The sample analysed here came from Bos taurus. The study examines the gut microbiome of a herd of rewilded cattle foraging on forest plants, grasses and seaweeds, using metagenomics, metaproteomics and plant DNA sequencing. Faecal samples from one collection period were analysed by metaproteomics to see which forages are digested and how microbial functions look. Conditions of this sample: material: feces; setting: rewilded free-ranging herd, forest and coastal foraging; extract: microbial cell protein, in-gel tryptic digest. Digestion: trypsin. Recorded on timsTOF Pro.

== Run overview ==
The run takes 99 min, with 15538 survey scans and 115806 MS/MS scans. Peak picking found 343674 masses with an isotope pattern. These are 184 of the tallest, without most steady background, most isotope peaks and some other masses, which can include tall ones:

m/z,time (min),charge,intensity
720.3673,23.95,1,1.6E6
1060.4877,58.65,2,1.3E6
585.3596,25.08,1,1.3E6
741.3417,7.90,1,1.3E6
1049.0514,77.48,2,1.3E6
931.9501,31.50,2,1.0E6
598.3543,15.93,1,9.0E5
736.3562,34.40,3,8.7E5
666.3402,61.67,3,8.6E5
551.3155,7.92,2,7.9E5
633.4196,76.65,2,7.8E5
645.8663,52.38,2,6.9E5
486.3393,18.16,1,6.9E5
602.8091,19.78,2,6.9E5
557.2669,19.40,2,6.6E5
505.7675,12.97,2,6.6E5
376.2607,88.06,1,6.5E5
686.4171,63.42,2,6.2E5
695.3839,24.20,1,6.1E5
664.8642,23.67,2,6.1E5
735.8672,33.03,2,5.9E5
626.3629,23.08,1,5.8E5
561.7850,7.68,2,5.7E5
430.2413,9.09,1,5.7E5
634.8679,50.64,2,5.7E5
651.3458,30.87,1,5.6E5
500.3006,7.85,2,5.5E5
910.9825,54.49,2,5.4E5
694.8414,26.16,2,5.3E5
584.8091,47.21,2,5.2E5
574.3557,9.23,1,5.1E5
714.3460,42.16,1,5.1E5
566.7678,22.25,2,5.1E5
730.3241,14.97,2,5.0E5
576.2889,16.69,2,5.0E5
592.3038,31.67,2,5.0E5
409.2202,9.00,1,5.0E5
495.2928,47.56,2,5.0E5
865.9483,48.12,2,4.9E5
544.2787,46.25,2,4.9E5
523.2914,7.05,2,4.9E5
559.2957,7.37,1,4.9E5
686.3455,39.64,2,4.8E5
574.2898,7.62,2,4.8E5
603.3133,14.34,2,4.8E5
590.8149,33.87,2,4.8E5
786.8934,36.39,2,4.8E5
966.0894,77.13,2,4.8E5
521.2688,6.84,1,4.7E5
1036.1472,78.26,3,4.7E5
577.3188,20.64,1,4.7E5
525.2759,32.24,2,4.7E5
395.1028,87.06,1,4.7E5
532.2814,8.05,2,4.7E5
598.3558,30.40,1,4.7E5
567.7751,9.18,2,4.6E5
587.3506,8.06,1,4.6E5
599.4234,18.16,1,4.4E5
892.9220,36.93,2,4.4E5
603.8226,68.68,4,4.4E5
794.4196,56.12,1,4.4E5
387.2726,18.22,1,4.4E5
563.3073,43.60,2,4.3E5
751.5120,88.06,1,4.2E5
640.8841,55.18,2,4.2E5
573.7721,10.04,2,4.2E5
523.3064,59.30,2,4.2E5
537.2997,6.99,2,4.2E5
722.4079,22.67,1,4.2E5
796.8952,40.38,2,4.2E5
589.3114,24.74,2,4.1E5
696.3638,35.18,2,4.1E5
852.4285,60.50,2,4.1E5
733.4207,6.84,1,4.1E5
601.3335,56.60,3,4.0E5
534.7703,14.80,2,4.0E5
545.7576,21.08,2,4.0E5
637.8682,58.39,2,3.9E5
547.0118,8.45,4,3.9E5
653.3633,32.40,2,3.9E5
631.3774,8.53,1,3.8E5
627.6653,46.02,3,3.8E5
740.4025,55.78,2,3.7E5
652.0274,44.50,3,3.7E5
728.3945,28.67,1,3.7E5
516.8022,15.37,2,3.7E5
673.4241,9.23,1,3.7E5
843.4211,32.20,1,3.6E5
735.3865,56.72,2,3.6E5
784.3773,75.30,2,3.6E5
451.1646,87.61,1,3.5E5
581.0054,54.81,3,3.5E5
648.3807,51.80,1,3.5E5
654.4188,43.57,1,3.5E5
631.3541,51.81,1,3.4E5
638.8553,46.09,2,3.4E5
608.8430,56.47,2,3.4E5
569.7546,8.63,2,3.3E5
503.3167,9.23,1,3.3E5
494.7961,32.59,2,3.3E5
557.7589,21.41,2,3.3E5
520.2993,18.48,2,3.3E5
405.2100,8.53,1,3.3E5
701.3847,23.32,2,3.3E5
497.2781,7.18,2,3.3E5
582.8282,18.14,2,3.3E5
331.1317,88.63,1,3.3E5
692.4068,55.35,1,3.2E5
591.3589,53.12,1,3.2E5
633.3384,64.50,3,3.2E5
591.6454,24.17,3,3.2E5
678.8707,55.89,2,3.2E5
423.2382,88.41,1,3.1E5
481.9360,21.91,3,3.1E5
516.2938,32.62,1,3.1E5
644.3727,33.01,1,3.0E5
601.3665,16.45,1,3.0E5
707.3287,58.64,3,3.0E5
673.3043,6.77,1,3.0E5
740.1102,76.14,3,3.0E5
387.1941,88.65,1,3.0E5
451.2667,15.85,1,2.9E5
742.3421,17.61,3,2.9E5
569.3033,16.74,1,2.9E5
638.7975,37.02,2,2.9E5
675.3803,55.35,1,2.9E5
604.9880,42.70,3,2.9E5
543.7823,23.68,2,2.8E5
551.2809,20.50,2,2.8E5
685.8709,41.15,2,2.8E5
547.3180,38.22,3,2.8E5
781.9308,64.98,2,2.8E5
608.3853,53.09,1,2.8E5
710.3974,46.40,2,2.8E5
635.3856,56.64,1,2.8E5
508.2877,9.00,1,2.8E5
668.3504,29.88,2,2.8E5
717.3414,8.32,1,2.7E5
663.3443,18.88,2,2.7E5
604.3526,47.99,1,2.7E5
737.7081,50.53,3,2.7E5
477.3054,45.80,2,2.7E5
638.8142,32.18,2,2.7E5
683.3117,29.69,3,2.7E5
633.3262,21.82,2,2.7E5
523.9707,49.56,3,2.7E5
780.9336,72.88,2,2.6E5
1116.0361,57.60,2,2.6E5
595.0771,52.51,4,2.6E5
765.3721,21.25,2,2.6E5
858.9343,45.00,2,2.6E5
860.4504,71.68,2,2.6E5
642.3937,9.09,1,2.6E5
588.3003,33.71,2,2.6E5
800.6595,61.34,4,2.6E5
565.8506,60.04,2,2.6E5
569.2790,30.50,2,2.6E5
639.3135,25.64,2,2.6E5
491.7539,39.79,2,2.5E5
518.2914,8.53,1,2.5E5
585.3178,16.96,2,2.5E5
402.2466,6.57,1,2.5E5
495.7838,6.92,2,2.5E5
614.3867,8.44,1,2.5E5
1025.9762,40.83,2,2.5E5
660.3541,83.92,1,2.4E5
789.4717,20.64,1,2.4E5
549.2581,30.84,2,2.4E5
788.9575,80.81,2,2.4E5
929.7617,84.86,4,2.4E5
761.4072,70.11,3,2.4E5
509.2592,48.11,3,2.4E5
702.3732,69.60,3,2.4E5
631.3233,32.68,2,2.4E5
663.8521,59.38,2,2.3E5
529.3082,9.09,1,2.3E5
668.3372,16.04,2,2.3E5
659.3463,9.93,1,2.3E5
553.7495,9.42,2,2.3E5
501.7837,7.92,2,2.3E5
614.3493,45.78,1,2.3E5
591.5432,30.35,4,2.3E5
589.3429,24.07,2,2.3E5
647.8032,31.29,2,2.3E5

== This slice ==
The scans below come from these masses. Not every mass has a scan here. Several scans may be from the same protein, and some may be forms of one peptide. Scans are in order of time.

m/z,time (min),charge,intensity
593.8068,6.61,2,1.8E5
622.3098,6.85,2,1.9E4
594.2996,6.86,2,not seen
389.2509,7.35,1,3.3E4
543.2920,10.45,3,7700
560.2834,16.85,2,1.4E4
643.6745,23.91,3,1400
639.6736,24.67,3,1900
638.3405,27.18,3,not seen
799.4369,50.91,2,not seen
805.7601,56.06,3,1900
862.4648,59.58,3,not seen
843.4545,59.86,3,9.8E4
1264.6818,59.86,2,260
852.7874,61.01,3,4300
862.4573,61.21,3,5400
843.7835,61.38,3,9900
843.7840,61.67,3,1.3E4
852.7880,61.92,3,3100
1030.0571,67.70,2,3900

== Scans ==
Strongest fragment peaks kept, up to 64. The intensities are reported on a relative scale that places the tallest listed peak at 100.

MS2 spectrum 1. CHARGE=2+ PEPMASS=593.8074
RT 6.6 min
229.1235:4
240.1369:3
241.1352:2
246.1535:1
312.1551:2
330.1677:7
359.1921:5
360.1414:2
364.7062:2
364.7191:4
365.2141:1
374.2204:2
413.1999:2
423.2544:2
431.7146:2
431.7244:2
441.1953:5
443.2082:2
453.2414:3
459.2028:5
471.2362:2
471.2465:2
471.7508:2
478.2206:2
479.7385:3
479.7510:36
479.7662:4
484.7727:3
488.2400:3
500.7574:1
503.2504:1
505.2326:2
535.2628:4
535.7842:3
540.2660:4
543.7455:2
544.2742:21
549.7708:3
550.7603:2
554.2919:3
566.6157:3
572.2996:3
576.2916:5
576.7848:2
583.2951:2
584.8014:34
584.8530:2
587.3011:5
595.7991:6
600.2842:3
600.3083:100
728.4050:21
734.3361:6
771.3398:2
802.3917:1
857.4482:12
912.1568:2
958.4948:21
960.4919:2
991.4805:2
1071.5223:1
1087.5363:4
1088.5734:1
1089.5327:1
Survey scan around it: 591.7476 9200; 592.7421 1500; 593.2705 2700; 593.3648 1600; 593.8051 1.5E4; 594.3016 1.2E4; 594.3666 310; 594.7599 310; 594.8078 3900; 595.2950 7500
Assignments: y2 at 246.15, y3 at 374.22, y4 at 503.25, y5 at 600.31, y6 at 728.41, y6²⁺ at 364.71, y7 at 857.45, y8 at 958.49, y8²⁺ at 479.75, y9 at 1087.54, y9²⁺ at 544.27, b3 at 330.17, b4 at 459.20, b5 at 587.30, b8²⁺ at 471.24, y5-NH3 at 583.30, y9-H2O²⁺ at 535.26, b3-H2O at 312.16, b4-H2O at 441.20, precursor-H2O²⁺ at 584.80, TEK internal at 359.19, ETE internal at 360.14
Ranking:
1. VETEKPEQAR	firm

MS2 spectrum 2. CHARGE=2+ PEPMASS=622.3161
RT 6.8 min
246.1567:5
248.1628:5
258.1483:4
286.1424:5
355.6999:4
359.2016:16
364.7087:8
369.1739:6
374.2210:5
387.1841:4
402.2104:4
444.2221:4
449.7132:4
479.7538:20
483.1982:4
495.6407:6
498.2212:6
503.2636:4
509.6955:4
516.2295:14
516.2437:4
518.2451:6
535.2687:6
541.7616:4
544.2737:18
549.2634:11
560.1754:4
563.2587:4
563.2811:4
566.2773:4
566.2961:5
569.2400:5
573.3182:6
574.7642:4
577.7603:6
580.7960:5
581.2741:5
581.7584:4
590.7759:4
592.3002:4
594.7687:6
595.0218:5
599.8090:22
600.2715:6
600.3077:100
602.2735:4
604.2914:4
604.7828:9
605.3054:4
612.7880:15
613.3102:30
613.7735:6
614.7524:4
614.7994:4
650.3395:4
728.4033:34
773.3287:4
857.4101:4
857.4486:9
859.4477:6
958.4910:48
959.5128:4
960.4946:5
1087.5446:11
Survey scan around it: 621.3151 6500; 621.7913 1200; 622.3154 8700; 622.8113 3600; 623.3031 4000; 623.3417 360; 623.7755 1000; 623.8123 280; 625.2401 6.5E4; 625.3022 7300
Relative to scan 1, this peptide measures about 57.02 Da heavier. Shared peaks include scan 1's y5, y6, y6²⁺, y7, y8, y8²⁺, y9 and y9²⁺. Moved by the same mass: scan 1's b3 to 387.18, b4 to 516.23.
Assignments: y2 at 246.16, y3 at 374.22, y4 at 503.26, y5 at 600.31, y6 at 728.40, y6²⁺ at 364.71, y7 at 857.45, y8 at 958.49, y8²⁺ at 479.75, y9 at 1087.54, y9²⁺ at 544.27, b2 at 286.14, b3 at 387.18, b4 at 516.23, b9²⁺ at 535.27, y6-H2O²⁺ at 355.70, b3-H2O at 369.17, b4-H2O at 498.22, a2 at 258.15, precursor-H2O²⁺ at 613.31
Ranking:
1. [Carbamidomethyl]-VETEKPEQAR	good

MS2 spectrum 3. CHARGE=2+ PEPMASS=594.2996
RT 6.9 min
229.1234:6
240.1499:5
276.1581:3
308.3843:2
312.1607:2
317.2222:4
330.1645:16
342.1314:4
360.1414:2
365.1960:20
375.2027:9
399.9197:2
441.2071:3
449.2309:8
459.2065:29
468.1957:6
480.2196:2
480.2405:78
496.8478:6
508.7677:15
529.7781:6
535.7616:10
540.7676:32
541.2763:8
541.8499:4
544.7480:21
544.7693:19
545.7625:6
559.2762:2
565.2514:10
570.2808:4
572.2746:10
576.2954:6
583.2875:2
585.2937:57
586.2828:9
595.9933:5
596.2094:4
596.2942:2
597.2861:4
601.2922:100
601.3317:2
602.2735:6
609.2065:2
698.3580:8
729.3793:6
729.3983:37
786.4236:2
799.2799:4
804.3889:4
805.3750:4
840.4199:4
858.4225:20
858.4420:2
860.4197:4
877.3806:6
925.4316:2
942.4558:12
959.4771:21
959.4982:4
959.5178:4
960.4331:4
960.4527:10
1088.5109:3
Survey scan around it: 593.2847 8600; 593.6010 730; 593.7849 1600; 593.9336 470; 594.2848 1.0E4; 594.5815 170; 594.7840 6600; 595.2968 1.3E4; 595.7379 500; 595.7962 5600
Relative to scan 1, the neutral mass is about 0.98 Da heavier. Recurring here: that scan's b3 and b4. Moved by the same mass, divided by the ion's charge: scan 1's y3 to 375.20, y5 to 601.29, y6 to 729.40, y6²⁺ to 365.20, y7 to 858.42.
Assignments: y3 at 375.20, y5 at 601.29, y6 at 729.40, y6²⁺ at 365.20, y7 at 858.42, y8 at 959.48, y8²⁺ at 480.24, y9 at 1088.51, y9²⁺ at 544.77, b3 at 330.16, b4 at 459.21, b8 at 942.46, y5-H2O at 583.29, y7-H2O at 840.42, y9-H2O²⁺ at 535.76, b3-H2O at 312.16, b5-NH3 at 570.28, b8-NH3 at 925.43, precursor-H2O²⁺ at 585.29, ETE internal at 360.14
Ranking:
1. VETEKPEQ[Deamidated]AR	firm

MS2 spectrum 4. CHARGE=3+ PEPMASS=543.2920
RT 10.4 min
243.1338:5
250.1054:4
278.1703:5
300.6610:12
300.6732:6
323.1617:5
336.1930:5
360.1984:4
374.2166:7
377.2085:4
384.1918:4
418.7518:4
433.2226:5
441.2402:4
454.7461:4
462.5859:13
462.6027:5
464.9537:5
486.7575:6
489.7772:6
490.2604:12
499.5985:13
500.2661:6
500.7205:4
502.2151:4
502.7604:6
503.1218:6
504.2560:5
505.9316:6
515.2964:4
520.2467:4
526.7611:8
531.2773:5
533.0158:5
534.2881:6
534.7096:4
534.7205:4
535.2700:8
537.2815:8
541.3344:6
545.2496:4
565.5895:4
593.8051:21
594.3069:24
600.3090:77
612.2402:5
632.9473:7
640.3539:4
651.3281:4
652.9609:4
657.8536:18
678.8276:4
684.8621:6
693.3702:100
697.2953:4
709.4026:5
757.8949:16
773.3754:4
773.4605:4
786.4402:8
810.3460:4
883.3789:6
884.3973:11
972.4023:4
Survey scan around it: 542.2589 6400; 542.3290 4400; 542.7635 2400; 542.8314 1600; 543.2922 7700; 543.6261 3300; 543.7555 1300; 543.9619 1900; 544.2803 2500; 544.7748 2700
Assignments: y3 at 374.22, y5 at 600.31, y5²⁺ at 300.66, y10²⁺ at 593.81, y11²⁺ at 657.85, y12²⁺ at 693.37, y12³⁺ at 462.59, y13²⁺ at 757.89, b2 at 243.13, b5 at 541.33, y9-H2O²⁺ at 535.27, y12-NH3²⁺ at 684.86, b7-H2O²⁺ at 377.21, y10²⁺ 13C at 594.31
Ranking:
1. LEAKVETEKPEQAR	firm

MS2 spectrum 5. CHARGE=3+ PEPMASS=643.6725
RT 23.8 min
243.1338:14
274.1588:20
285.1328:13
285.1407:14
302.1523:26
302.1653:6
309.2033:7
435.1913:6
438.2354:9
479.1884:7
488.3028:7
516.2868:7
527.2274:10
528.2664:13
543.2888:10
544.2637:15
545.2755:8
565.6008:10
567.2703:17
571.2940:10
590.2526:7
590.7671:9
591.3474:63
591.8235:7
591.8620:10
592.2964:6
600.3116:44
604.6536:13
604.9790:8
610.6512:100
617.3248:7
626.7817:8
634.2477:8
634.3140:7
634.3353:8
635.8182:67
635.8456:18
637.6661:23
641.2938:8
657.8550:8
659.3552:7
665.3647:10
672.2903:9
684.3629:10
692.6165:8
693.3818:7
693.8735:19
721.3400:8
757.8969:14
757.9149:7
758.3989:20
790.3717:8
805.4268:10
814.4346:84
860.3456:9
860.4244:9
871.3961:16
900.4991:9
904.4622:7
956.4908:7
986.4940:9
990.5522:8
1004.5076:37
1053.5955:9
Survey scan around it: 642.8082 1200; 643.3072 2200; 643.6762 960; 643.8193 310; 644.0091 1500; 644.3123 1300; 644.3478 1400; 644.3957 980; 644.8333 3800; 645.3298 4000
Assignments: y5 at 600.31, y9²⁺ at 544.26, y11²⁺ at 657.86, y12²⁺ at 693.38, y13²⁺ at 757.90, y14²⁺ at 814.43, y15³⁺ at 610.65, b2 at 302.15, b11²⁺ at 665.36, y12-H2O²⁺ at 684.36, y14-H2O²⁺ at 805.43, b9-NH3²⁺ at 528.27, b10-H2O²⁺ at 592.30, a2 at 274.16, precursor-H2O³⁺ at 637.67, y13²⁺ 13C at 758.40
Ranking:
1. VW[Oxidation]LEAKVETEKPEQAR	tentative

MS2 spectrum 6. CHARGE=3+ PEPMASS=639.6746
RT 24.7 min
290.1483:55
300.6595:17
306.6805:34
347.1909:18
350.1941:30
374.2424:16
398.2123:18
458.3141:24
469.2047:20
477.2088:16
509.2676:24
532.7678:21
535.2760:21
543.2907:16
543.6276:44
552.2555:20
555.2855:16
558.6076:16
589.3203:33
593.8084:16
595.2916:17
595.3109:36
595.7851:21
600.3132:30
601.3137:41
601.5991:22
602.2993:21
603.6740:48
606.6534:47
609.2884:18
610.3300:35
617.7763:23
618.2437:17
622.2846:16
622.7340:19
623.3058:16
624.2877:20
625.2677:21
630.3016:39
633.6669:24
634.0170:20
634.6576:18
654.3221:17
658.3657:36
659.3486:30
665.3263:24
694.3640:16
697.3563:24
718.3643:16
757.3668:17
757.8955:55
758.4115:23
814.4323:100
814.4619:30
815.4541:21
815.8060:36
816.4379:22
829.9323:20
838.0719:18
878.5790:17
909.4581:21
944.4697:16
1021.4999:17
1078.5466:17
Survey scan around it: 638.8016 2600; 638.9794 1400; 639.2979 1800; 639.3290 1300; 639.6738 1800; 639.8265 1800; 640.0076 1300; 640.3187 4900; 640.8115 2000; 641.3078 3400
Assignments: y5 at 600.31, y5²⁺ at 300.66, y10²⁺ at 593.81, y13²⁺ at 757.90, y14²⁺ at 814.43, y14³⁺ at 543.29, y15²⁺ at 909.46, y15³⁺ at 606.65, b2 at 290.15, b10²⁺ at 595.31, b11²⁺ at 659.35, y9-H2O²⁺ at 535.28, precursor-H2O³⁺ at 633.67
Ranking:
1. VW[Trp->Kynurenin]LEAKVETEKPEQAR	speculative

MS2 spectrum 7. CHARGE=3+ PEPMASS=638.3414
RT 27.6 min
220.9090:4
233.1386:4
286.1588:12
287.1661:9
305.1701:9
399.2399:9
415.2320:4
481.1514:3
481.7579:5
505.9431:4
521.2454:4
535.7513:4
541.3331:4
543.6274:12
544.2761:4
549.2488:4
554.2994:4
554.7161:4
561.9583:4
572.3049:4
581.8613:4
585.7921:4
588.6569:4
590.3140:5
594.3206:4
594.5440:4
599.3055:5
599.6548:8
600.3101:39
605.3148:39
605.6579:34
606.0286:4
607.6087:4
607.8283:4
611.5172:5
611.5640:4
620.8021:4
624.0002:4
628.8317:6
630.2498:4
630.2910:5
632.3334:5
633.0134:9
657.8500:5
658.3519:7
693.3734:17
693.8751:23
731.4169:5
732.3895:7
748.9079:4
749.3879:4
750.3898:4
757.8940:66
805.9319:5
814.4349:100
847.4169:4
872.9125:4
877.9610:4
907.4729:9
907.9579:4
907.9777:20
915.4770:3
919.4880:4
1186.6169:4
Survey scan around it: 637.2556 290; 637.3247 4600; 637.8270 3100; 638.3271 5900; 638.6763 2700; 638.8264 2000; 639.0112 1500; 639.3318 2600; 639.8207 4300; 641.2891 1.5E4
Against scan 4, this peptide measures about 285.15 Da heavier. Shared peaks include scan 4's y5, y11²⁺, y12²⁺ and y13²⁺.
Assignments: y5 at 600.31, y9²⁺ at 544.28, y10 at 1186.62, y11²⁺ at 657.85, y12²⁺ at 693.37, y13²⁺ at 757.89, y14²⁺ at 814.43, y15²⁺ at 907.47, b2 at 286.16, b3 at 399.24, y9-NH3²⁺ at 535.75, y13-NH3²⁺ at 749.39, y14-NH3²⁺ at 805.93, precursor-H2O³⁺ at 632.33, y11²⁺ 13C at 658.35, y12²⁺ 13C at 693.88, y15²⁺ 13C at 907.98
Ranking:
1. VWLEAKVETEKPEQAR	firm

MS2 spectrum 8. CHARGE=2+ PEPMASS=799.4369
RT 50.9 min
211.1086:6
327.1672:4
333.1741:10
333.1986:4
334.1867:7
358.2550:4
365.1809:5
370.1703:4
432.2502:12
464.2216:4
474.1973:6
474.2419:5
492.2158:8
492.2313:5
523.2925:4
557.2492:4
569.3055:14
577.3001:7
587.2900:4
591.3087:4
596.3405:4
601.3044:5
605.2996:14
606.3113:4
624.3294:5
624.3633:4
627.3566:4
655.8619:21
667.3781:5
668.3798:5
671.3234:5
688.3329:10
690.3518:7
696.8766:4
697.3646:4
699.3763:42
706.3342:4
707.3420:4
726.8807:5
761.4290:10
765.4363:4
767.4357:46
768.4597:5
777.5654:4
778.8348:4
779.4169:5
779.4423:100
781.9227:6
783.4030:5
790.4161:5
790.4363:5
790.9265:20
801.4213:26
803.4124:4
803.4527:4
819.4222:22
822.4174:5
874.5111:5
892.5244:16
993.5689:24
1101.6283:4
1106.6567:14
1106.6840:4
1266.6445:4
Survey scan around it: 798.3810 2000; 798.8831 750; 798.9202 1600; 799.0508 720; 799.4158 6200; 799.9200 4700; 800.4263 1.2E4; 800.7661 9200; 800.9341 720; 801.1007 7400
Assignments: y3 at 333.17, y4 at 432.25, y5 at 569.31, y7 at 779.44, y8 at 892.52, y9 at 993.57, y10 at 1106.66, y11²⁺ at 627.36, y12²⁺ at 655.86, y13²⁺ at 699.38, b5 at 492.22, b6 at 605.30, b7 at 706.33, b8 at 819.42, y7-H2O at 761.43, y8-H2O at 874.51, y13-CH4SO²⁺ at 667.38, b4-H2O at 327.17, b5-H2O at 474.20, b6-H2O at 587.29, b7-H2O at 688.33, b8-H2O at 801.42, a6 at 577.30, precursor-CH4SO²⁺ at 767.44, precursor-H2O²⁺ at 790.44, precursor-NH3²⁺ at 790.93
Ranking:
1. SLSGM[Oxidation]LTLPLHVGEK	firm

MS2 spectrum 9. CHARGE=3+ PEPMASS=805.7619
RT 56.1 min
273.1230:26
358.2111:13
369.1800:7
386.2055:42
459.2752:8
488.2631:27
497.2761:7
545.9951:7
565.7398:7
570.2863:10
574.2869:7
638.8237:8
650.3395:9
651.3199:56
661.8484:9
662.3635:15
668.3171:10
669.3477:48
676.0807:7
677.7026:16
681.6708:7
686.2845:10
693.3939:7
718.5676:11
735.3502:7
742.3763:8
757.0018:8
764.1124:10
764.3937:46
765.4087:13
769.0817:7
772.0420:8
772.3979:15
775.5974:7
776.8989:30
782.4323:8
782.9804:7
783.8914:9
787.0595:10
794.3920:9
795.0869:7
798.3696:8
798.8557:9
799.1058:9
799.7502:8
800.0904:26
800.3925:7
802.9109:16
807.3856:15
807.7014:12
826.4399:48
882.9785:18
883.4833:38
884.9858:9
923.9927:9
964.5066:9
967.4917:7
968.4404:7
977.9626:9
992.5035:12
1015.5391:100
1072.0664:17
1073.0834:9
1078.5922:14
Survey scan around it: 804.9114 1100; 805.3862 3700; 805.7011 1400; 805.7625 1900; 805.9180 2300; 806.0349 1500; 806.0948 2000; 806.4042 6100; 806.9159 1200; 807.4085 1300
Assignments: y4 at 488.26, y5 at 651.32, y6 at 764.39, y8 at 992.50, y11²⁺ at 669.35, y18²⁺ at 1015.54, y19²⁺ at 1072.07, b3 at 273.12, b4 at 386.21, b6 at 570.29, b11 at 1078.59, b13²⁺ at 661.85, b15²⁺ at 776.90, b16²⁺ at 826.44, b17²⁺ at 882.98, b18²⁺ at 964.51, b4-NH3 at 369.18, precursor-H2O³⁺ at 799.75, precursor-NH3³⁺ at 800.09, PFTEV internal at 574.29
Ranking:
1. SGQLPSPSKPVPFTEVLYNAQR	good

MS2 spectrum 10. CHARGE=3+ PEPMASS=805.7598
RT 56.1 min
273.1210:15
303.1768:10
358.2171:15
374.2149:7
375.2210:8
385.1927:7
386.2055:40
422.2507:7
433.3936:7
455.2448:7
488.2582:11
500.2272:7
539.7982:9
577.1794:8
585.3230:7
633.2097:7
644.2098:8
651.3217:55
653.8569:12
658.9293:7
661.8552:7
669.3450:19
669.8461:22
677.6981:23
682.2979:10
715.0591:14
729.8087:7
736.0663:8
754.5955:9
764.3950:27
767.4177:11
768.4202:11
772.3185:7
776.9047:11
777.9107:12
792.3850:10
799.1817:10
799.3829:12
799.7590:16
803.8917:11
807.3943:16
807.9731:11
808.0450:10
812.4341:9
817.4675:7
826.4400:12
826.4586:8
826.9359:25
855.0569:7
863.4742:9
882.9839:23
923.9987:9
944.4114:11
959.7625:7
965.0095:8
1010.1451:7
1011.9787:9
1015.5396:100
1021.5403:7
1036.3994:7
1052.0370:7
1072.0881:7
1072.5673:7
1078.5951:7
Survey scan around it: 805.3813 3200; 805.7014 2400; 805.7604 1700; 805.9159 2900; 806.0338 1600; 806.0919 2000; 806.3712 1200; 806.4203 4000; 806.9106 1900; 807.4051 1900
Same precursor as scan 9 and at about the same time. The peaks in common include that scan's b16²⁺, b17²⁺, y4, y5, y6, y11²⁺, y18²⁺ and y19²⁺.
Assignments: y2 at 303.18, y3 at 374.21, y4 at 488.26, y5 at 651.32, y6 at 764.40, y7 at 863.47, y11²⁺ at 669.35, y13²⁺ at 767.42, y18²⁺ at 1015.54, y19²⁺ at 1072.09, y19³⁺ at 715.06, b3 at 273.12, b4 at 386.21, b11 at 1078.60, b11²⁺ at 539.80, b13²⁺ at 661.86, b15²⁺ at 776.90, b16²⁺ at 826.44, b17²⁺ at 882.98, b19²⁺ at 1021.54, precursor-H2O³⁺ at 799.76, y11²⁺ 13C at 669.85
Ranking:
1. SGQLPSPSKPVPFTEVLYNAQR	firm

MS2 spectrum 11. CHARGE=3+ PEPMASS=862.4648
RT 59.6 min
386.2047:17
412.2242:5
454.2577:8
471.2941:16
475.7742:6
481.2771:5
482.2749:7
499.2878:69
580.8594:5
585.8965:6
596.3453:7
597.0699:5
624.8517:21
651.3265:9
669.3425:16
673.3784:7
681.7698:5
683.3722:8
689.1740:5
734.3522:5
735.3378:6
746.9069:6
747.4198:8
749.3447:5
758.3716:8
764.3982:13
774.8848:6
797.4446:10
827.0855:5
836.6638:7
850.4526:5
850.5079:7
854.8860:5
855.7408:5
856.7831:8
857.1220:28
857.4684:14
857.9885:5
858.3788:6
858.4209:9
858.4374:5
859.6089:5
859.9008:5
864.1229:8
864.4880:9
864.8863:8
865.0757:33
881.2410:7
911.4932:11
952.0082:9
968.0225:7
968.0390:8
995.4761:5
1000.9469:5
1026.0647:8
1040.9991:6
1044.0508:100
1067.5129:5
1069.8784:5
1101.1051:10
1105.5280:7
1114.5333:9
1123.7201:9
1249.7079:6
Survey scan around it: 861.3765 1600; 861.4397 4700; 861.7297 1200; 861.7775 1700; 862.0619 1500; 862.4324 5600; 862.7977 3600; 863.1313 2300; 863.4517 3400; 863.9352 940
Assignments: y5 at 651.33, y6 at 764.40, y11²⁺ at 669.34, y16²⁺ at 952.01, y18²⁺ at 1044.05, b4 at 386.20, b5 at 499.29, b6 at 596.35, b7 at 683.37, b12²⁺ at 624.85, b13²⁺ at 673.38, b14²⁺ at 746.91, b15²⁺ at 797.44, b17²⁺ at 911.49, b18²⁺ at 968.04, b5-H2O at 481.28, a5 at 471.29, precursor-NH3³⁺ at 856.78
Ranking:
1. LSGQLPSPSK[Carbamidomethyl]PVPFTEVLYNAQR	speculative

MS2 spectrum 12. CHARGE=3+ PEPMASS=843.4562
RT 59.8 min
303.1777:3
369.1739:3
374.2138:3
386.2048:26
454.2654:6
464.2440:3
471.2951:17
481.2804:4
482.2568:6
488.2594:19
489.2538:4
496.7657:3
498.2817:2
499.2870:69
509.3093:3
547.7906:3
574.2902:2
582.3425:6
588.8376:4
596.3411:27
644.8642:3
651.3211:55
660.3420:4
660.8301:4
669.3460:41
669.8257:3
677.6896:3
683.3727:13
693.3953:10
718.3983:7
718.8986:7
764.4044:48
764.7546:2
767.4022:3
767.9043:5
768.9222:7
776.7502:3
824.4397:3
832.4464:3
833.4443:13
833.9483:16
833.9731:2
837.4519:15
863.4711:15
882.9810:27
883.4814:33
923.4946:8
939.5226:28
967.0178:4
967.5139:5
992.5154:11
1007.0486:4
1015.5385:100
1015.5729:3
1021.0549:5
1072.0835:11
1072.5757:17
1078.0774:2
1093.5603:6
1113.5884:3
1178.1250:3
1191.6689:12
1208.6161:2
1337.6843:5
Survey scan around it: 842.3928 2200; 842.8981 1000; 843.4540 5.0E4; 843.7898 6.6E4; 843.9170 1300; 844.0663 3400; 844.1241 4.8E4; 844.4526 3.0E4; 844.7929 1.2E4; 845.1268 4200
Against scan 9, this peptide measures about 113.08 Da heavier. Recurring here: that scan's y4, y5, y6, y8, y11²⁺, y18²⁺ and y19²⁺. Shifted by that mass, divided by the ion's charge: scan 9's b3 to 386.20 (b4 here), b4 to 499.29 (b5 here), b6 to 683.37 (b7 here), b11 to 1191.67 (b12 here), b13²⁺ to 718.40 (b14²⁺ here).
Assignments: y2 at 303.18, y3 at 374.21, y4 at 488.26, y5 at 651.32, y6 at 764.40, y7 at 863.47, y8 at 992.52, y8²⁺ at 496.77, y9 at 1093.56, y11 at 1337.68, y11²⁺ at 669.35, y13²⁺ at 767.40, y16²⁺ at 923.49, y17²⁺ at 967.02, y18²⁺ at 1015.54, y19²⁺ at 1072.08, y21³⁺ at 776.75, b4 at 386.20, b5 at 499.29, b6 at 596.34, b7 at 683.37, b10²⁺ at 498.28, b12 at 1191.67, b13²⁺ at 644.86, b14²⁺ at 718.40, b15²⁺ at 768.92, b16²⁺ at 833.44, b17²⁺ at 882.98, b18²⁺ at 939.52, b19²⁺ at 1021.05, b20²⁺ at 1078.08, b21²⁺ at 1113.59, y11-H2O²⁺ at 660.34, y11-NH3²⁺ at 660.83, b4-NH3 at 369.17, b5-H2O at 481.28, b5-NH3 at 482.26, b16-H2O²⁺ at 824.44, a5 at 471.30, precursor-H2O³⁺ at 837.45, PSKPV internal at 509.31, PFTEV internal at 574.29, b14²⁺ 13C at 718.90, y13²⁺ 13C at 767.90, b16²⁺ 13C at 833.95, b17²⁺ 13C at 883.48, y17²⁺ 13C at 967.51, y19²⁺ 13C at 1072.58
Ranking:
1. LSGQLPSPSKPVPFTEVLYNAQR	firm

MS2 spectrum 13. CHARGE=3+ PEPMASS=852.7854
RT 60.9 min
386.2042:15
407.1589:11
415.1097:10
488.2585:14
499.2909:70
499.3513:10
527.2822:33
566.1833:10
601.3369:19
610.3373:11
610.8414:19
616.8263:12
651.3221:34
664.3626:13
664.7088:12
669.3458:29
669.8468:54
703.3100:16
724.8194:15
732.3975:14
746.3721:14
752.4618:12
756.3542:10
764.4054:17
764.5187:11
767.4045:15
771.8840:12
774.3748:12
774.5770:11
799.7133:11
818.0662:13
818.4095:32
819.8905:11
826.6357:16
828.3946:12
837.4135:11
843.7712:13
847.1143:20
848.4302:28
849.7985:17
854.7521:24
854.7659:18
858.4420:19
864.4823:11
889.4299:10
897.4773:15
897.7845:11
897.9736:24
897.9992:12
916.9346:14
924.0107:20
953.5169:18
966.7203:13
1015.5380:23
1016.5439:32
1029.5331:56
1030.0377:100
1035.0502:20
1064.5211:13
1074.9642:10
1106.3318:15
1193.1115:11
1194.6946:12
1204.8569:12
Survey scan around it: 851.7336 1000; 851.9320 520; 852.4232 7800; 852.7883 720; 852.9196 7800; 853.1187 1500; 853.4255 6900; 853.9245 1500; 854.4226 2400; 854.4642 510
Assignments: y4 at 488.26, y5 at 651.32, y6 at 764.41, y11²⁺ at 669.35, y13²⁺ at 767.40, y18²⁺ at 1029.53, b4 at 386.20, b5 at 499.29, b12²⁺ at 610.34, b14²⁺ at 732.40, b18²⁺ at 953.52, b19²⁺ at 1035.05, b12-H2O²⁺ at 601.34, precursor-NH3³⁺ at 847.11, y18²⁺ 13C at 1030.04
Ranking:
1. LSGQLPSPS[Formyl]KPVPFTEVLYNAQR	speculative
2. LSGQLPS[Formyl]PSKPVPFTEVLYNAQR	speculative
Positional isomers that this scan does not fully resolve.

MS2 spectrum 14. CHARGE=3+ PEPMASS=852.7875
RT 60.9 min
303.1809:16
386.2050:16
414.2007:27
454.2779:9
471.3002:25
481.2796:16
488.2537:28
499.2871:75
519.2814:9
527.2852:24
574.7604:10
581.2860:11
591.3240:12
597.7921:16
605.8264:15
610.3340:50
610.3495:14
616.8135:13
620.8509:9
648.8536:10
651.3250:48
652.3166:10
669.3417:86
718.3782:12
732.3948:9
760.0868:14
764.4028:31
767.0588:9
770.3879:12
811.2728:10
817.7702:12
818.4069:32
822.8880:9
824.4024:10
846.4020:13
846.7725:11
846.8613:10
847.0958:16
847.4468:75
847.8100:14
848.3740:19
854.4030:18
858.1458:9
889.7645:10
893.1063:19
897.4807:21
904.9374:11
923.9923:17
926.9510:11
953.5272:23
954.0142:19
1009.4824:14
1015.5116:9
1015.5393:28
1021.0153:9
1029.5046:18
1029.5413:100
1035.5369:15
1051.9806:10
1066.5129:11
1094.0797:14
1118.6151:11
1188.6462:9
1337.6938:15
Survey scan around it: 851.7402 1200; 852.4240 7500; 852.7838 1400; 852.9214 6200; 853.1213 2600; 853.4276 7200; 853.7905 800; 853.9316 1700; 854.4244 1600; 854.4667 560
Assignments: y2 at 303.18, y4 at 488.25, y5 at 651.33, y6 at 764.40, y11 at 1337.69, y11²⁺ at 669.34, y18²⁺ at 1029.54, b4 at 386.21, b5 at 499.29, b12²⁺ at 610.33, b14²⁺ at 732.39, b16²⁺ at 847.45, b18²⁺ at 953.53, y18-NH3²⁺ at 1021.02, b5-H2O at 481.28, precursor-H2O³⁺ at 846.77, precursor-NH3³⁺ at 847.10
Ranking:
1. LSGQLPS[Formyl]PSKPVPFTEVLYNAQR	speculative
2. LSGQLPSPS[Formyl]KPVPFTEVLYNAQR	speculative
Positional isomers that this scan does not fully resolve.

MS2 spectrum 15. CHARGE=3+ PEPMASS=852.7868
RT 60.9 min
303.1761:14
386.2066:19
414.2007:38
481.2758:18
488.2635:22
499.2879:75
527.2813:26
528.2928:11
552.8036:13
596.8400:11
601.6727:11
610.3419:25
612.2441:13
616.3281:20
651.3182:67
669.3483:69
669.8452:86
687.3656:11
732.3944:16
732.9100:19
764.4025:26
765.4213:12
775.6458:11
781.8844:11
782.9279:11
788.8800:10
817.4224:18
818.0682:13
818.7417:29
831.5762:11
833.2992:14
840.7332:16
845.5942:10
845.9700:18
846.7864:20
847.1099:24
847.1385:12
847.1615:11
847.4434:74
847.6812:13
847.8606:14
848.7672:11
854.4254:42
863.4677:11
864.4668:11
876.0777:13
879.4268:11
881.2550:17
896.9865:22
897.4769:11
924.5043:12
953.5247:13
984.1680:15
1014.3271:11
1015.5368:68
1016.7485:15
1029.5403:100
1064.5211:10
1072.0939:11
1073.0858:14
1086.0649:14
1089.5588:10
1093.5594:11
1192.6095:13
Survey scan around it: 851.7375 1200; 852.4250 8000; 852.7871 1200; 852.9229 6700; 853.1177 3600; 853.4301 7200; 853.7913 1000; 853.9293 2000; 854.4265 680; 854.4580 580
Assignments: y2 at 303.18, y4 at 488.26, y5 at 651.32, y6 at 764.40, y7 at 863.47, y9 at 1093.56, y11²⁺ at 669.35, y18²⁺ at 1015.54, y19²⁺ at 1072.09, b4 at 414.20, b5 at 527.28, b12²⁺ at 610.34, b14²⁺ at 732.39, b15²⁺ at 782.93, b16²⁺ at 847.44, b17²⁺ at 896.99, b18²⁺ at 953.52, a4 at 386.21, a5 at 499.29, precursor-H2O³⁺ at 846.79, precursor-NH3³⁺ at 847.11, y11²⁺ 13C at 669.85, y7 13C at 864.47
Ranking:
1. LS[Formyl]GQLPSPSKPVPFTEVLYNAQR	speculative
2. LSGQLPS[Formyl]PSKPVPFTEVLYNAQR	speculative
3. LSGQLPSPS[Formyl]KPVPFTEVLYNAQR	speculative
Positional isomers that this scan does not fully resolve.

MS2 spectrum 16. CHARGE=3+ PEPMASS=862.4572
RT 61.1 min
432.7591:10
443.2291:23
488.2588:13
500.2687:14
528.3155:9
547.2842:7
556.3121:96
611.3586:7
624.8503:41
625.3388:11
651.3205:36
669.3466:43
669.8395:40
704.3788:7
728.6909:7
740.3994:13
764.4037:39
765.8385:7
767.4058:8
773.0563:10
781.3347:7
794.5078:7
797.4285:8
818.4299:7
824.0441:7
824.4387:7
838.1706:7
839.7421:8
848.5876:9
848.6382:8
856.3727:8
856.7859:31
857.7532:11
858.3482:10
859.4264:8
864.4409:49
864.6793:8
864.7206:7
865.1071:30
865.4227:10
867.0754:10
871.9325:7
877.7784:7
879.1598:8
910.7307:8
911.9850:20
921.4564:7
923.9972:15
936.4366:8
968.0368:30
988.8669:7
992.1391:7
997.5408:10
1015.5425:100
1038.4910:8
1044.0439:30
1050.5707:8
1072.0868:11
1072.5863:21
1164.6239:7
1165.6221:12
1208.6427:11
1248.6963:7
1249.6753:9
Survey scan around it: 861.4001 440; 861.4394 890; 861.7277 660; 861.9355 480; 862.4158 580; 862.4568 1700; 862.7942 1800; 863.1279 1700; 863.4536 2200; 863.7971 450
Compared with scan 12, this peptide measures about 57.00 Da heavier. The peaks in common include scan 12's y4, y5, y6, y11²⁺, y13²⁺, y18²⁺ and y19²⁺. Shifted by that mass, divided by the ion's charge: scan 12's b12 to 1248.70, b15²⁺ to 797.43, b18²⁺ to 968.04.
Assignments: y4 at 488.26, y5 at 651.32, y6 at 764.40, y9²⁺ at 547.28, y11²⁺ at 669.35, y13²⁺ at 767.41, y18²⁺ at 1015.54, y19²⁺ at 1072.09, y21²⁺ at 1164.62, b4 at 443.23, b5 at 556.31, b7 at 740.40, b12 at 1248.70, b12²⁺ at 624.85, b15²⁺ at 797.43, b18²⁺ at 968.04, a5 at 528.32, precursor-NH3³⁺ at 856.79, y19²⁺ 13C at 1072.59
Ranking:
1. [Carbamidomethyl]-LSGQLPSPSKPVPFTEVLYNAQR	tentative

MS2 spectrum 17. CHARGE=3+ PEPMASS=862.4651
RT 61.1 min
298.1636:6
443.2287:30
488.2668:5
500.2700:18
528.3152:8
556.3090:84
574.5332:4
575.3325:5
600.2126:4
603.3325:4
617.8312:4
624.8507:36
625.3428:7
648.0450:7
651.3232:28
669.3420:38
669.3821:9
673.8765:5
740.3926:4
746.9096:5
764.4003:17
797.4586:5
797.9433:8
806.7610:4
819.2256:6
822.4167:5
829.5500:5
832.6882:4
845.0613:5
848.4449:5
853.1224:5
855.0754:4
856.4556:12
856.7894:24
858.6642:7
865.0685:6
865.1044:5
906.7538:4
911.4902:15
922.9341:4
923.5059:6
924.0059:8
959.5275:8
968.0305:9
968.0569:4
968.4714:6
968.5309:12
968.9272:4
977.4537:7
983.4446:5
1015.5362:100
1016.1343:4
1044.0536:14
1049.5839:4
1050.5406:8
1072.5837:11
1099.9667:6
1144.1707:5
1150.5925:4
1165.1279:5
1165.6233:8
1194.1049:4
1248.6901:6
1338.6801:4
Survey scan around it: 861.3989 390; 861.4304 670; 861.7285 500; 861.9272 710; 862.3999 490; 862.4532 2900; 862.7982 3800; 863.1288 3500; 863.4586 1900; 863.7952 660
Assignments: y4 at 488.27, y5 at 651.32, y6 at 764.40, y11²⁺ at 669.34, y16²⁺ at 923.51, y18²⁺ at 1015.54, b4 at 443.23, b5 at 556.31, b7 at 740.39, b12 at 1248.69, b12²⁺ at 624.85, b14²⁺ at 746.91, b17²⁺ at 911.49, b18²⁺ at 968.03, b19²⁺ at 1049.58, b18-NH3²⁺ at 959.53, a5 at 528.32, precursor-H2O³⁺ at 856.46, precursor-NH3³⁺ at 856.79, y16²⁺ 13C at 924.01, b18²⁺ 13C at 968.53
Ranking:
1. [Carbamidomethyl]-LSGQLPSPSKPVPFTEVLYNAQR	speculative

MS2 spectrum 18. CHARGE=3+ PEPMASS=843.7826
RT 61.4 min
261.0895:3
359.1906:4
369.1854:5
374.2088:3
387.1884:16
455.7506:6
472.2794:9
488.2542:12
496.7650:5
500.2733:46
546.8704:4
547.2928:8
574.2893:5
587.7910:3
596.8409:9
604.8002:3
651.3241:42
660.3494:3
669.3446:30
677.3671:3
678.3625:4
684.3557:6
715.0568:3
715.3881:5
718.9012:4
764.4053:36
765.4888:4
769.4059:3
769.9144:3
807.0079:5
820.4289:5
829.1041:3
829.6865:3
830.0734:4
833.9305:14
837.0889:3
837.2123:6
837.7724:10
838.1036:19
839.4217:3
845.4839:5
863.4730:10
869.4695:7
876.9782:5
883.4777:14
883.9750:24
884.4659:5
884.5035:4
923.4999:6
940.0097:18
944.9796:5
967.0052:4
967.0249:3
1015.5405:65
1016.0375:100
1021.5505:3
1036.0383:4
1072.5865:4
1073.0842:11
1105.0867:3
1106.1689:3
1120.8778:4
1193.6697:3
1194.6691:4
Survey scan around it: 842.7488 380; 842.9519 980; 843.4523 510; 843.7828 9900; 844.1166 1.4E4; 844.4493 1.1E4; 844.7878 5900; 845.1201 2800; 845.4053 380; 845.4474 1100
Relative to scan 12, this peptide measures about 0.98 Da heavier. Recurring here: that scan's y5, y6, y7, y8²⁺, y11²⁺, y16²⁺, y17²⁺ and y18²⁺. Shifted by that mass, divided by the ion's charge: scan 12's b4 to 387.19, b5 to 500.27, b7 to 684.36, b14²⁺ to 718.90, b15²⁺ to 769.41.
Assignments: y3 at 374.21, y4 at 488.25, y5 at 651.32, y6 at 764.41, y7 at 863.47, y8²⁺ at 496.77, y11²⁺ at 669.34, y16²⁺ at 923.50, y17²⁺ at 967.01, y18²⁺ at 1015.54, b4 at 387.19, b5 at 500.27, b7 at 684.36, b11²⁺ at 547.29, b12²⁺ at 596.84, b14²⁺ at 718.90, b15²⁺ at 769.41, b16²⁺ at 833.93, b17²⁺ at 883.48, b18²⁺ at 940.01, b19²⁺ at 1021.55, y11-H2O²⁺ at 660.35, b21-H2O²⁺ at 1105.09, a4 at 359.19, a5 at 472.28, precursor-H2O³⁺ at 837.77, precursor-NH3³⁺ at 838.10, PFTEV internal at 574.29, b15²⁺ 13C at 769.91, b17²⁺ 13C at 883.98, y18²⁺ 13C at 1016.04
Ranking:
1. LSGQ[Deamidated]LPSPSKPVPFTEVLYNAQR	good

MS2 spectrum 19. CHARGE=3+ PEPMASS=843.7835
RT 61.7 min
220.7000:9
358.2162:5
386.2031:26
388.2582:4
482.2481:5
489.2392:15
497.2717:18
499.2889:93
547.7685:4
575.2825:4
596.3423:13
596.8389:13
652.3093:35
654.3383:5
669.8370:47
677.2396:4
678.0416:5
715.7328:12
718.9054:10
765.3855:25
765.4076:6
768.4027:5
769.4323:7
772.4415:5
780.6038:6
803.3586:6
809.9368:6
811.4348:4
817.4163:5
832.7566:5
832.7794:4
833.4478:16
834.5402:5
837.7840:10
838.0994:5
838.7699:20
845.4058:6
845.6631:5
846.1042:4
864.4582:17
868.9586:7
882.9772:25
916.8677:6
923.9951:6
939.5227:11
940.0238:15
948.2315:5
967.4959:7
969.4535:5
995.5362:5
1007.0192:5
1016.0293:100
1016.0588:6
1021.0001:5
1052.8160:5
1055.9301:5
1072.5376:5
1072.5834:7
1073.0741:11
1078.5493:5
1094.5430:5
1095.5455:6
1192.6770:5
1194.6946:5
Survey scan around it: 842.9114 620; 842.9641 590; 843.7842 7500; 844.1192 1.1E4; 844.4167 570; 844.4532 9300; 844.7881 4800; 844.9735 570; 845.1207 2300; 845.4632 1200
Compared with scan 12, this peptide measures about 0.98 Da heavier. The peaks in common include scan 12's b4, b5, b6, b16²⁺, b17²⁺ and b18²⁺. Moved by the same mass: that scan's y4 to 489.24, y5 to 652.31, y6 to 765.39, y7 to 864.46, y9 to 1094.54.
Assignments: y4 at 489.24, y5 at 652.31, y6 at 765.39, y7 at 864.46, y9 at 1094.54, y9²⁺ at 547.77, y11²⁺ at 669.84, y16²⁺ at 924.00, y17²⁺ at 967.50, y18²⁺ at 1016.03, y19²⁺ at 1072.58, b4 at 386.20, b5 at 499.29, b6 at 596.34, b10 at 995.54, b16²⁺ at 833.45, b17²⁺ at 882.98, b18²⁺ at 939.52, y18-H2O²⁺ at 1007.02, precursor-H2O³⁺ at 837.78, precursor-NH3³⁺ at 838.10, PSPSK internal at 497.27, b18²⁺ 13C at 940.02, y9 13C at 1095.55
Ranking:
1. LSGQLPSPSKPVPFTEVLYNAQ[Deamidated]R	fair
2. LSGQLPSPSKPVPFTEVLYN[Deamidated]AQR	speculative
Positional isomers that this scan does not fully resolve.

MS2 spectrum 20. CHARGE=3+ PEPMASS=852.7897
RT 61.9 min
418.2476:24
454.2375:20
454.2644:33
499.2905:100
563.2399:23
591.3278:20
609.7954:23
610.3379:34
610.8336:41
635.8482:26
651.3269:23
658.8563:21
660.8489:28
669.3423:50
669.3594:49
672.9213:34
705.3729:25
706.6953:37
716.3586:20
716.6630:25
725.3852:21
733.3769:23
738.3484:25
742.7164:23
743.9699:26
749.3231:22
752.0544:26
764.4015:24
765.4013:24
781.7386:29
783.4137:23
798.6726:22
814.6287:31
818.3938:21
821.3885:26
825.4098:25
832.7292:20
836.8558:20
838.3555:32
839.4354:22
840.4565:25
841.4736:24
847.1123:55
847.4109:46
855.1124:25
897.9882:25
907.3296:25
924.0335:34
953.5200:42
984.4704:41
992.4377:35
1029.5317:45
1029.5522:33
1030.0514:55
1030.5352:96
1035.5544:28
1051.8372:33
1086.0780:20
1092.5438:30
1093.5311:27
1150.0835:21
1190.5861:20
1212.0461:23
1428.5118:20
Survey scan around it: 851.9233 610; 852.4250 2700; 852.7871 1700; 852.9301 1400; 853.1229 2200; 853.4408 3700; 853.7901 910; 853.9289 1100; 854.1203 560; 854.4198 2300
Assignments: y5 at 651.33, y6 at 764.40, y11²⁺ at 669.34, y18²⁺ at 1029.53, y19²⁺ at 1086.08, b5 at 499.29, b12²⁺ at 610.34, b13²⁺ at 658.86, b18²⁺ at 953.52, precursor-NH3³⁺ at 847.11, y6 13C at 765.40
Ranking:
1. LSGQLPS[Formyl]PSKPVPFTEVLYNAQR	speculative
2. LSGQLPSPS[Formyl]KPVPFTEVLYNAQR	speculative
Positional isomers that this scan does not fully resolve.

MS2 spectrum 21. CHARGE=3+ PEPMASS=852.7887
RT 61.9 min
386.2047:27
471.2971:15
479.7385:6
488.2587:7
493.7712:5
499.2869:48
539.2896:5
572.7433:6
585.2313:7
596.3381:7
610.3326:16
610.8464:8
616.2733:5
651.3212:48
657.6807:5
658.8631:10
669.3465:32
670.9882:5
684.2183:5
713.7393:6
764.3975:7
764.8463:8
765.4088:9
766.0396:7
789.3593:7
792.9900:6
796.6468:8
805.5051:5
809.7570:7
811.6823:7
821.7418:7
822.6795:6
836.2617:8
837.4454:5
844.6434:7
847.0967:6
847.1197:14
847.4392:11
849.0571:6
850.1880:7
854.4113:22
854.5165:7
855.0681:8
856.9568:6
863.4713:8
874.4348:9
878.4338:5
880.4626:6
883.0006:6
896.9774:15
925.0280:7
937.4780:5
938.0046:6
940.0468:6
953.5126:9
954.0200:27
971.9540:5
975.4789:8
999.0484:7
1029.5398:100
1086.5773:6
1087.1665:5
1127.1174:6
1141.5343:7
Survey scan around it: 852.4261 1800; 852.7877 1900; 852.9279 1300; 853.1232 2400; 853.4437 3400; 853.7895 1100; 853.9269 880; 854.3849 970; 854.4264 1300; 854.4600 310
Assignments: y4 at 488.26, y5 at 651.32, y6 at 764.40, y7 at 863.47, y11²⁺ at 669.35, y16²⁺ at 937.48, y18²⁺ at 1029.54, b4 at 386.20, b5 at 499.29, b6 at 596.34, b12²⁺ at 610.33, b13²⁺ at 658.86, b16²⁺ at 847.44, b17²⁺ at 896.98, b18²⁺ at 953.51, y8-NH3 at 975.48, y15-NH3²⁺ at 880.46, b9-NH3 at 878.43, precursor-NH3³⁺ at 847.12
Ranking:
1. LSGQLPSPS[Formyl]KPVPFTEVLYNAQR	speculative
2. LSGQLPS[Formyl]PSKPVPFTEVLYNAQR	speculative
Positional isomers that this scan does not fully resolve.

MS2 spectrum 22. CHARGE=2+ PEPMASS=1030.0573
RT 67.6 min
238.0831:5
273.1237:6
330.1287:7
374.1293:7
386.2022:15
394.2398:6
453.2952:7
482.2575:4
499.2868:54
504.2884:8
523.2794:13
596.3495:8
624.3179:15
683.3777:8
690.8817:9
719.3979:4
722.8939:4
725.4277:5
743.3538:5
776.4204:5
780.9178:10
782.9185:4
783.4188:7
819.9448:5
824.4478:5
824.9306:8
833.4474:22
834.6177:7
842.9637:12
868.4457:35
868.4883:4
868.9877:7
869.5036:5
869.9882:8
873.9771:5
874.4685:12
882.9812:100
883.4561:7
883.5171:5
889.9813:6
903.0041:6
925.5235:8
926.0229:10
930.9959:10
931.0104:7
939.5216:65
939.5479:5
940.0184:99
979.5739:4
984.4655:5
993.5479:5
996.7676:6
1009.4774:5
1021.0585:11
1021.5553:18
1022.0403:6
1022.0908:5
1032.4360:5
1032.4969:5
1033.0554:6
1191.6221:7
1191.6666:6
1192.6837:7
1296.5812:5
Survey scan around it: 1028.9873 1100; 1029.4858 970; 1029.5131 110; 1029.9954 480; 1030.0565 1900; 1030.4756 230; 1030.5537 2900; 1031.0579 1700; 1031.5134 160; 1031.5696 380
Relative to scan 12, the neutral mass is about 469.25 Da lighter. Shared peaks include that scan's b4, b5, b6, b7, b12, b16²⁺, b17²⁺ and b18²⁺. Moved by the same mass, divided by the ion's charge: scan 12's y8 to 523.28 (y4 here), y9 to 624.32 (y5 here), y11 to 868.45 (y7 here), y18²⁺ to 780.92 (y14²⁺ here).
Assignments: y3 at 394.24, y4 at 523.28, y5 at 624.32, y7 at 868.45, y10 at 1192.68, y14²⁺ at 780.92, b4 at 386.20, b5 at 499.29, b6 at 596.35, b7 at 683.38, b12 at 1191.67, b16²⁺ at 833.45, b17²⁺ at 882.98, b18²⁺ at 939.52, b5-NH3 at 482.26, b16-H2O²⁺ at 824.45, b16-NH3²⁺ at 824.93, b17-H2O²⁺ at 873.98, b17-NH3²⁺ at 874.47, b18-NH3²⁺ at 931.01, precursor-H2O²⁺ at 1021.06, precursor-NH3²⁺ at 1021.56, b18²⁺ 13C at 940.02
Ranking:
1. LSGQLPSPSKPVPFTEVLY	firm

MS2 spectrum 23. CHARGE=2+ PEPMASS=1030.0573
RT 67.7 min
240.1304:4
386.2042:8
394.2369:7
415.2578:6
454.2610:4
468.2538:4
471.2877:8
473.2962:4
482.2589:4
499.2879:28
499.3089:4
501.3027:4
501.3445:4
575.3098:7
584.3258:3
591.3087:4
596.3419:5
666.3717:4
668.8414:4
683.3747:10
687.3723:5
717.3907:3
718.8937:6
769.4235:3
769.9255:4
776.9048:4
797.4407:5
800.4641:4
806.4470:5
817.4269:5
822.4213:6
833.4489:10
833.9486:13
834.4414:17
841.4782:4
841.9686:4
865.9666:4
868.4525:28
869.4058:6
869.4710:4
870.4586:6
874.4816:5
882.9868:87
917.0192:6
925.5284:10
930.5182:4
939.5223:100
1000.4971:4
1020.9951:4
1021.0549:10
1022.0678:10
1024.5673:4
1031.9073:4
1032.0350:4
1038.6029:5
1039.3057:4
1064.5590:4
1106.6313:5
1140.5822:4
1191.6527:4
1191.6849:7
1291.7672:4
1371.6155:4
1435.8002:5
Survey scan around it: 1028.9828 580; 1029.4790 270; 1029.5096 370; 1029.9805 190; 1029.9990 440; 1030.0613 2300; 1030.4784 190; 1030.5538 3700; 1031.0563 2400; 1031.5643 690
Same precursor as scan 22 and at about the same time. The peaks in common include scan 22's b6, b7, b12, b16²⁺, b17²⁺, b18²⁺, y3 and y7.
Assignments: y3 at 394.24, y7 at 868.45, y9 at 1064.56, b4 at 386.20, b5 at 499.29, b6 at 596.34, b7 at 683.37, b12 at 1191.68, b14 at 1435.80, b16²⁺ at 833.45, b17²⁺ at 882.99, b18²⁺ at 939.52, b3-H2O at 240.13, b5-NH3 at 482.26, b17-NH3²⁺ at 874.48, b18-H2O²⁺ at 930.52, precursor-H2O²⁺ at 1021.05, PFTEVL internal at 687.37, b16²⁺ 13C at 833.95
Ranking:
1. LSGQLPSPSKPVPFTEVLY	firm

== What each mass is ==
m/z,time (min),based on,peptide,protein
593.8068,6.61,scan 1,VETEKPEQAR,Protein HP-20 homolog (Q2KIT0)
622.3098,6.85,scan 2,[Carbamidomethyl]-VETEKPEQAR,Protein HP-20 homolog (Q2KIT0)
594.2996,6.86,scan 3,VETEKPEQ[Deamidated]AR,Protein HP-20 homolog (Q2KIT0)
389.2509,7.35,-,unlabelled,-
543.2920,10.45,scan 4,LEAKVETEKPEQAR,Protein HP-20 homolog (Q2KIT0)
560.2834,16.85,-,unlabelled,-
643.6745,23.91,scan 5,VW[Oxidation]LEAKVETEKPEQAR (only a guess),"Protein HP-20 homolog (Q2KIT0), if the peptide is right"
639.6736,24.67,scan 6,VW[Trp->Kynurenin]LEAKVETEKPEQAR (only a guess),"Protein HP-20 homolog (Q2KIT0), if the peptide is right"
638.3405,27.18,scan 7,VWLEAKVETEKPEQAR,Protein HP-20 homolog (Q2KIT0)
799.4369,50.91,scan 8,SLSGM[Oxidation]LTLPLHVGEK,Protein HP-20 homolog (Q2KIT0)
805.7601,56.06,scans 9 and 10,SGQLPSPSKPVPFTEVLYNAQR,Protein HP-20 homolog (Q2KIT0)
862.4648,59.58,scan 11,LSGQLPSPSK[Carbamidomethyl]PVPFTEVLYNAQR (only a guess),"Protein HP-20 homolog (Q2KIT0), if the peptide is right"
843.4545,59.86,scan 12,LSGQLPSPSKPVPFTEVLYNAQR,Protein HP-20 homolog (Q2KIT0)
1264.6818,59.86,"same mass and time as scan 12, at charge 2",LSGQLPSPSKPVPFTEVLYNAQR,Protein HP-20 homolog (Q2KIT0)
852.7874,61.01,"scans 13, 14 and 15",LSGQLPSPS[Formyl]KPVPFTEVLYNAQR (only a guess),"Protein HP-20 homolog (Q2KIT0), if the peptide is right"
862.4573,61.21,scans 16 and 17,[Carbamidomethyl]-LSGQLPSPSKPVPFTEVLYNAQR (uncertain),"Protein HP-20 homolog (Q2KIT0), if the peptide is right"
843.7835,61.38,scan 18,LSGQ[Deamidated]LPSPSKPVPFTEVLYNAQR,Protein HP-20 homolog (Q2KIT0)
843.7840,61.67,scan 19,LSGQLPSPSKPVPFTEVLYNAQ[Deamidated]R (site uncertain),Protein HP-20 homolog (Q2KIT0)
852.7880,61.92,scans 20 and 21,LSGQLPSPS[Formyl]KPVPFTEVLYNAQR (only a guess),"Protein HP-20 homolog (Q2KIT0), if the peptide is right"
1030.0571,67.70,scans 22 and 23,LSGQLPSPSKPVPFTEVLY,Protein HP-20 homolog (Q2KIT0)

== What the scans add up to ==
- Scans 1, 2, 3, 4, 7, 8, 9, 10, 12, 18, 19, 22 and 23: 7 peptides of Protein HP-20 homolog (Q2KIT0). These scans cover residues 75-97 and 151-181 of its 191 residues. Scans 5, 6, 11, 13, 14, 15, 16, 17, 20 and 21 may belong here too.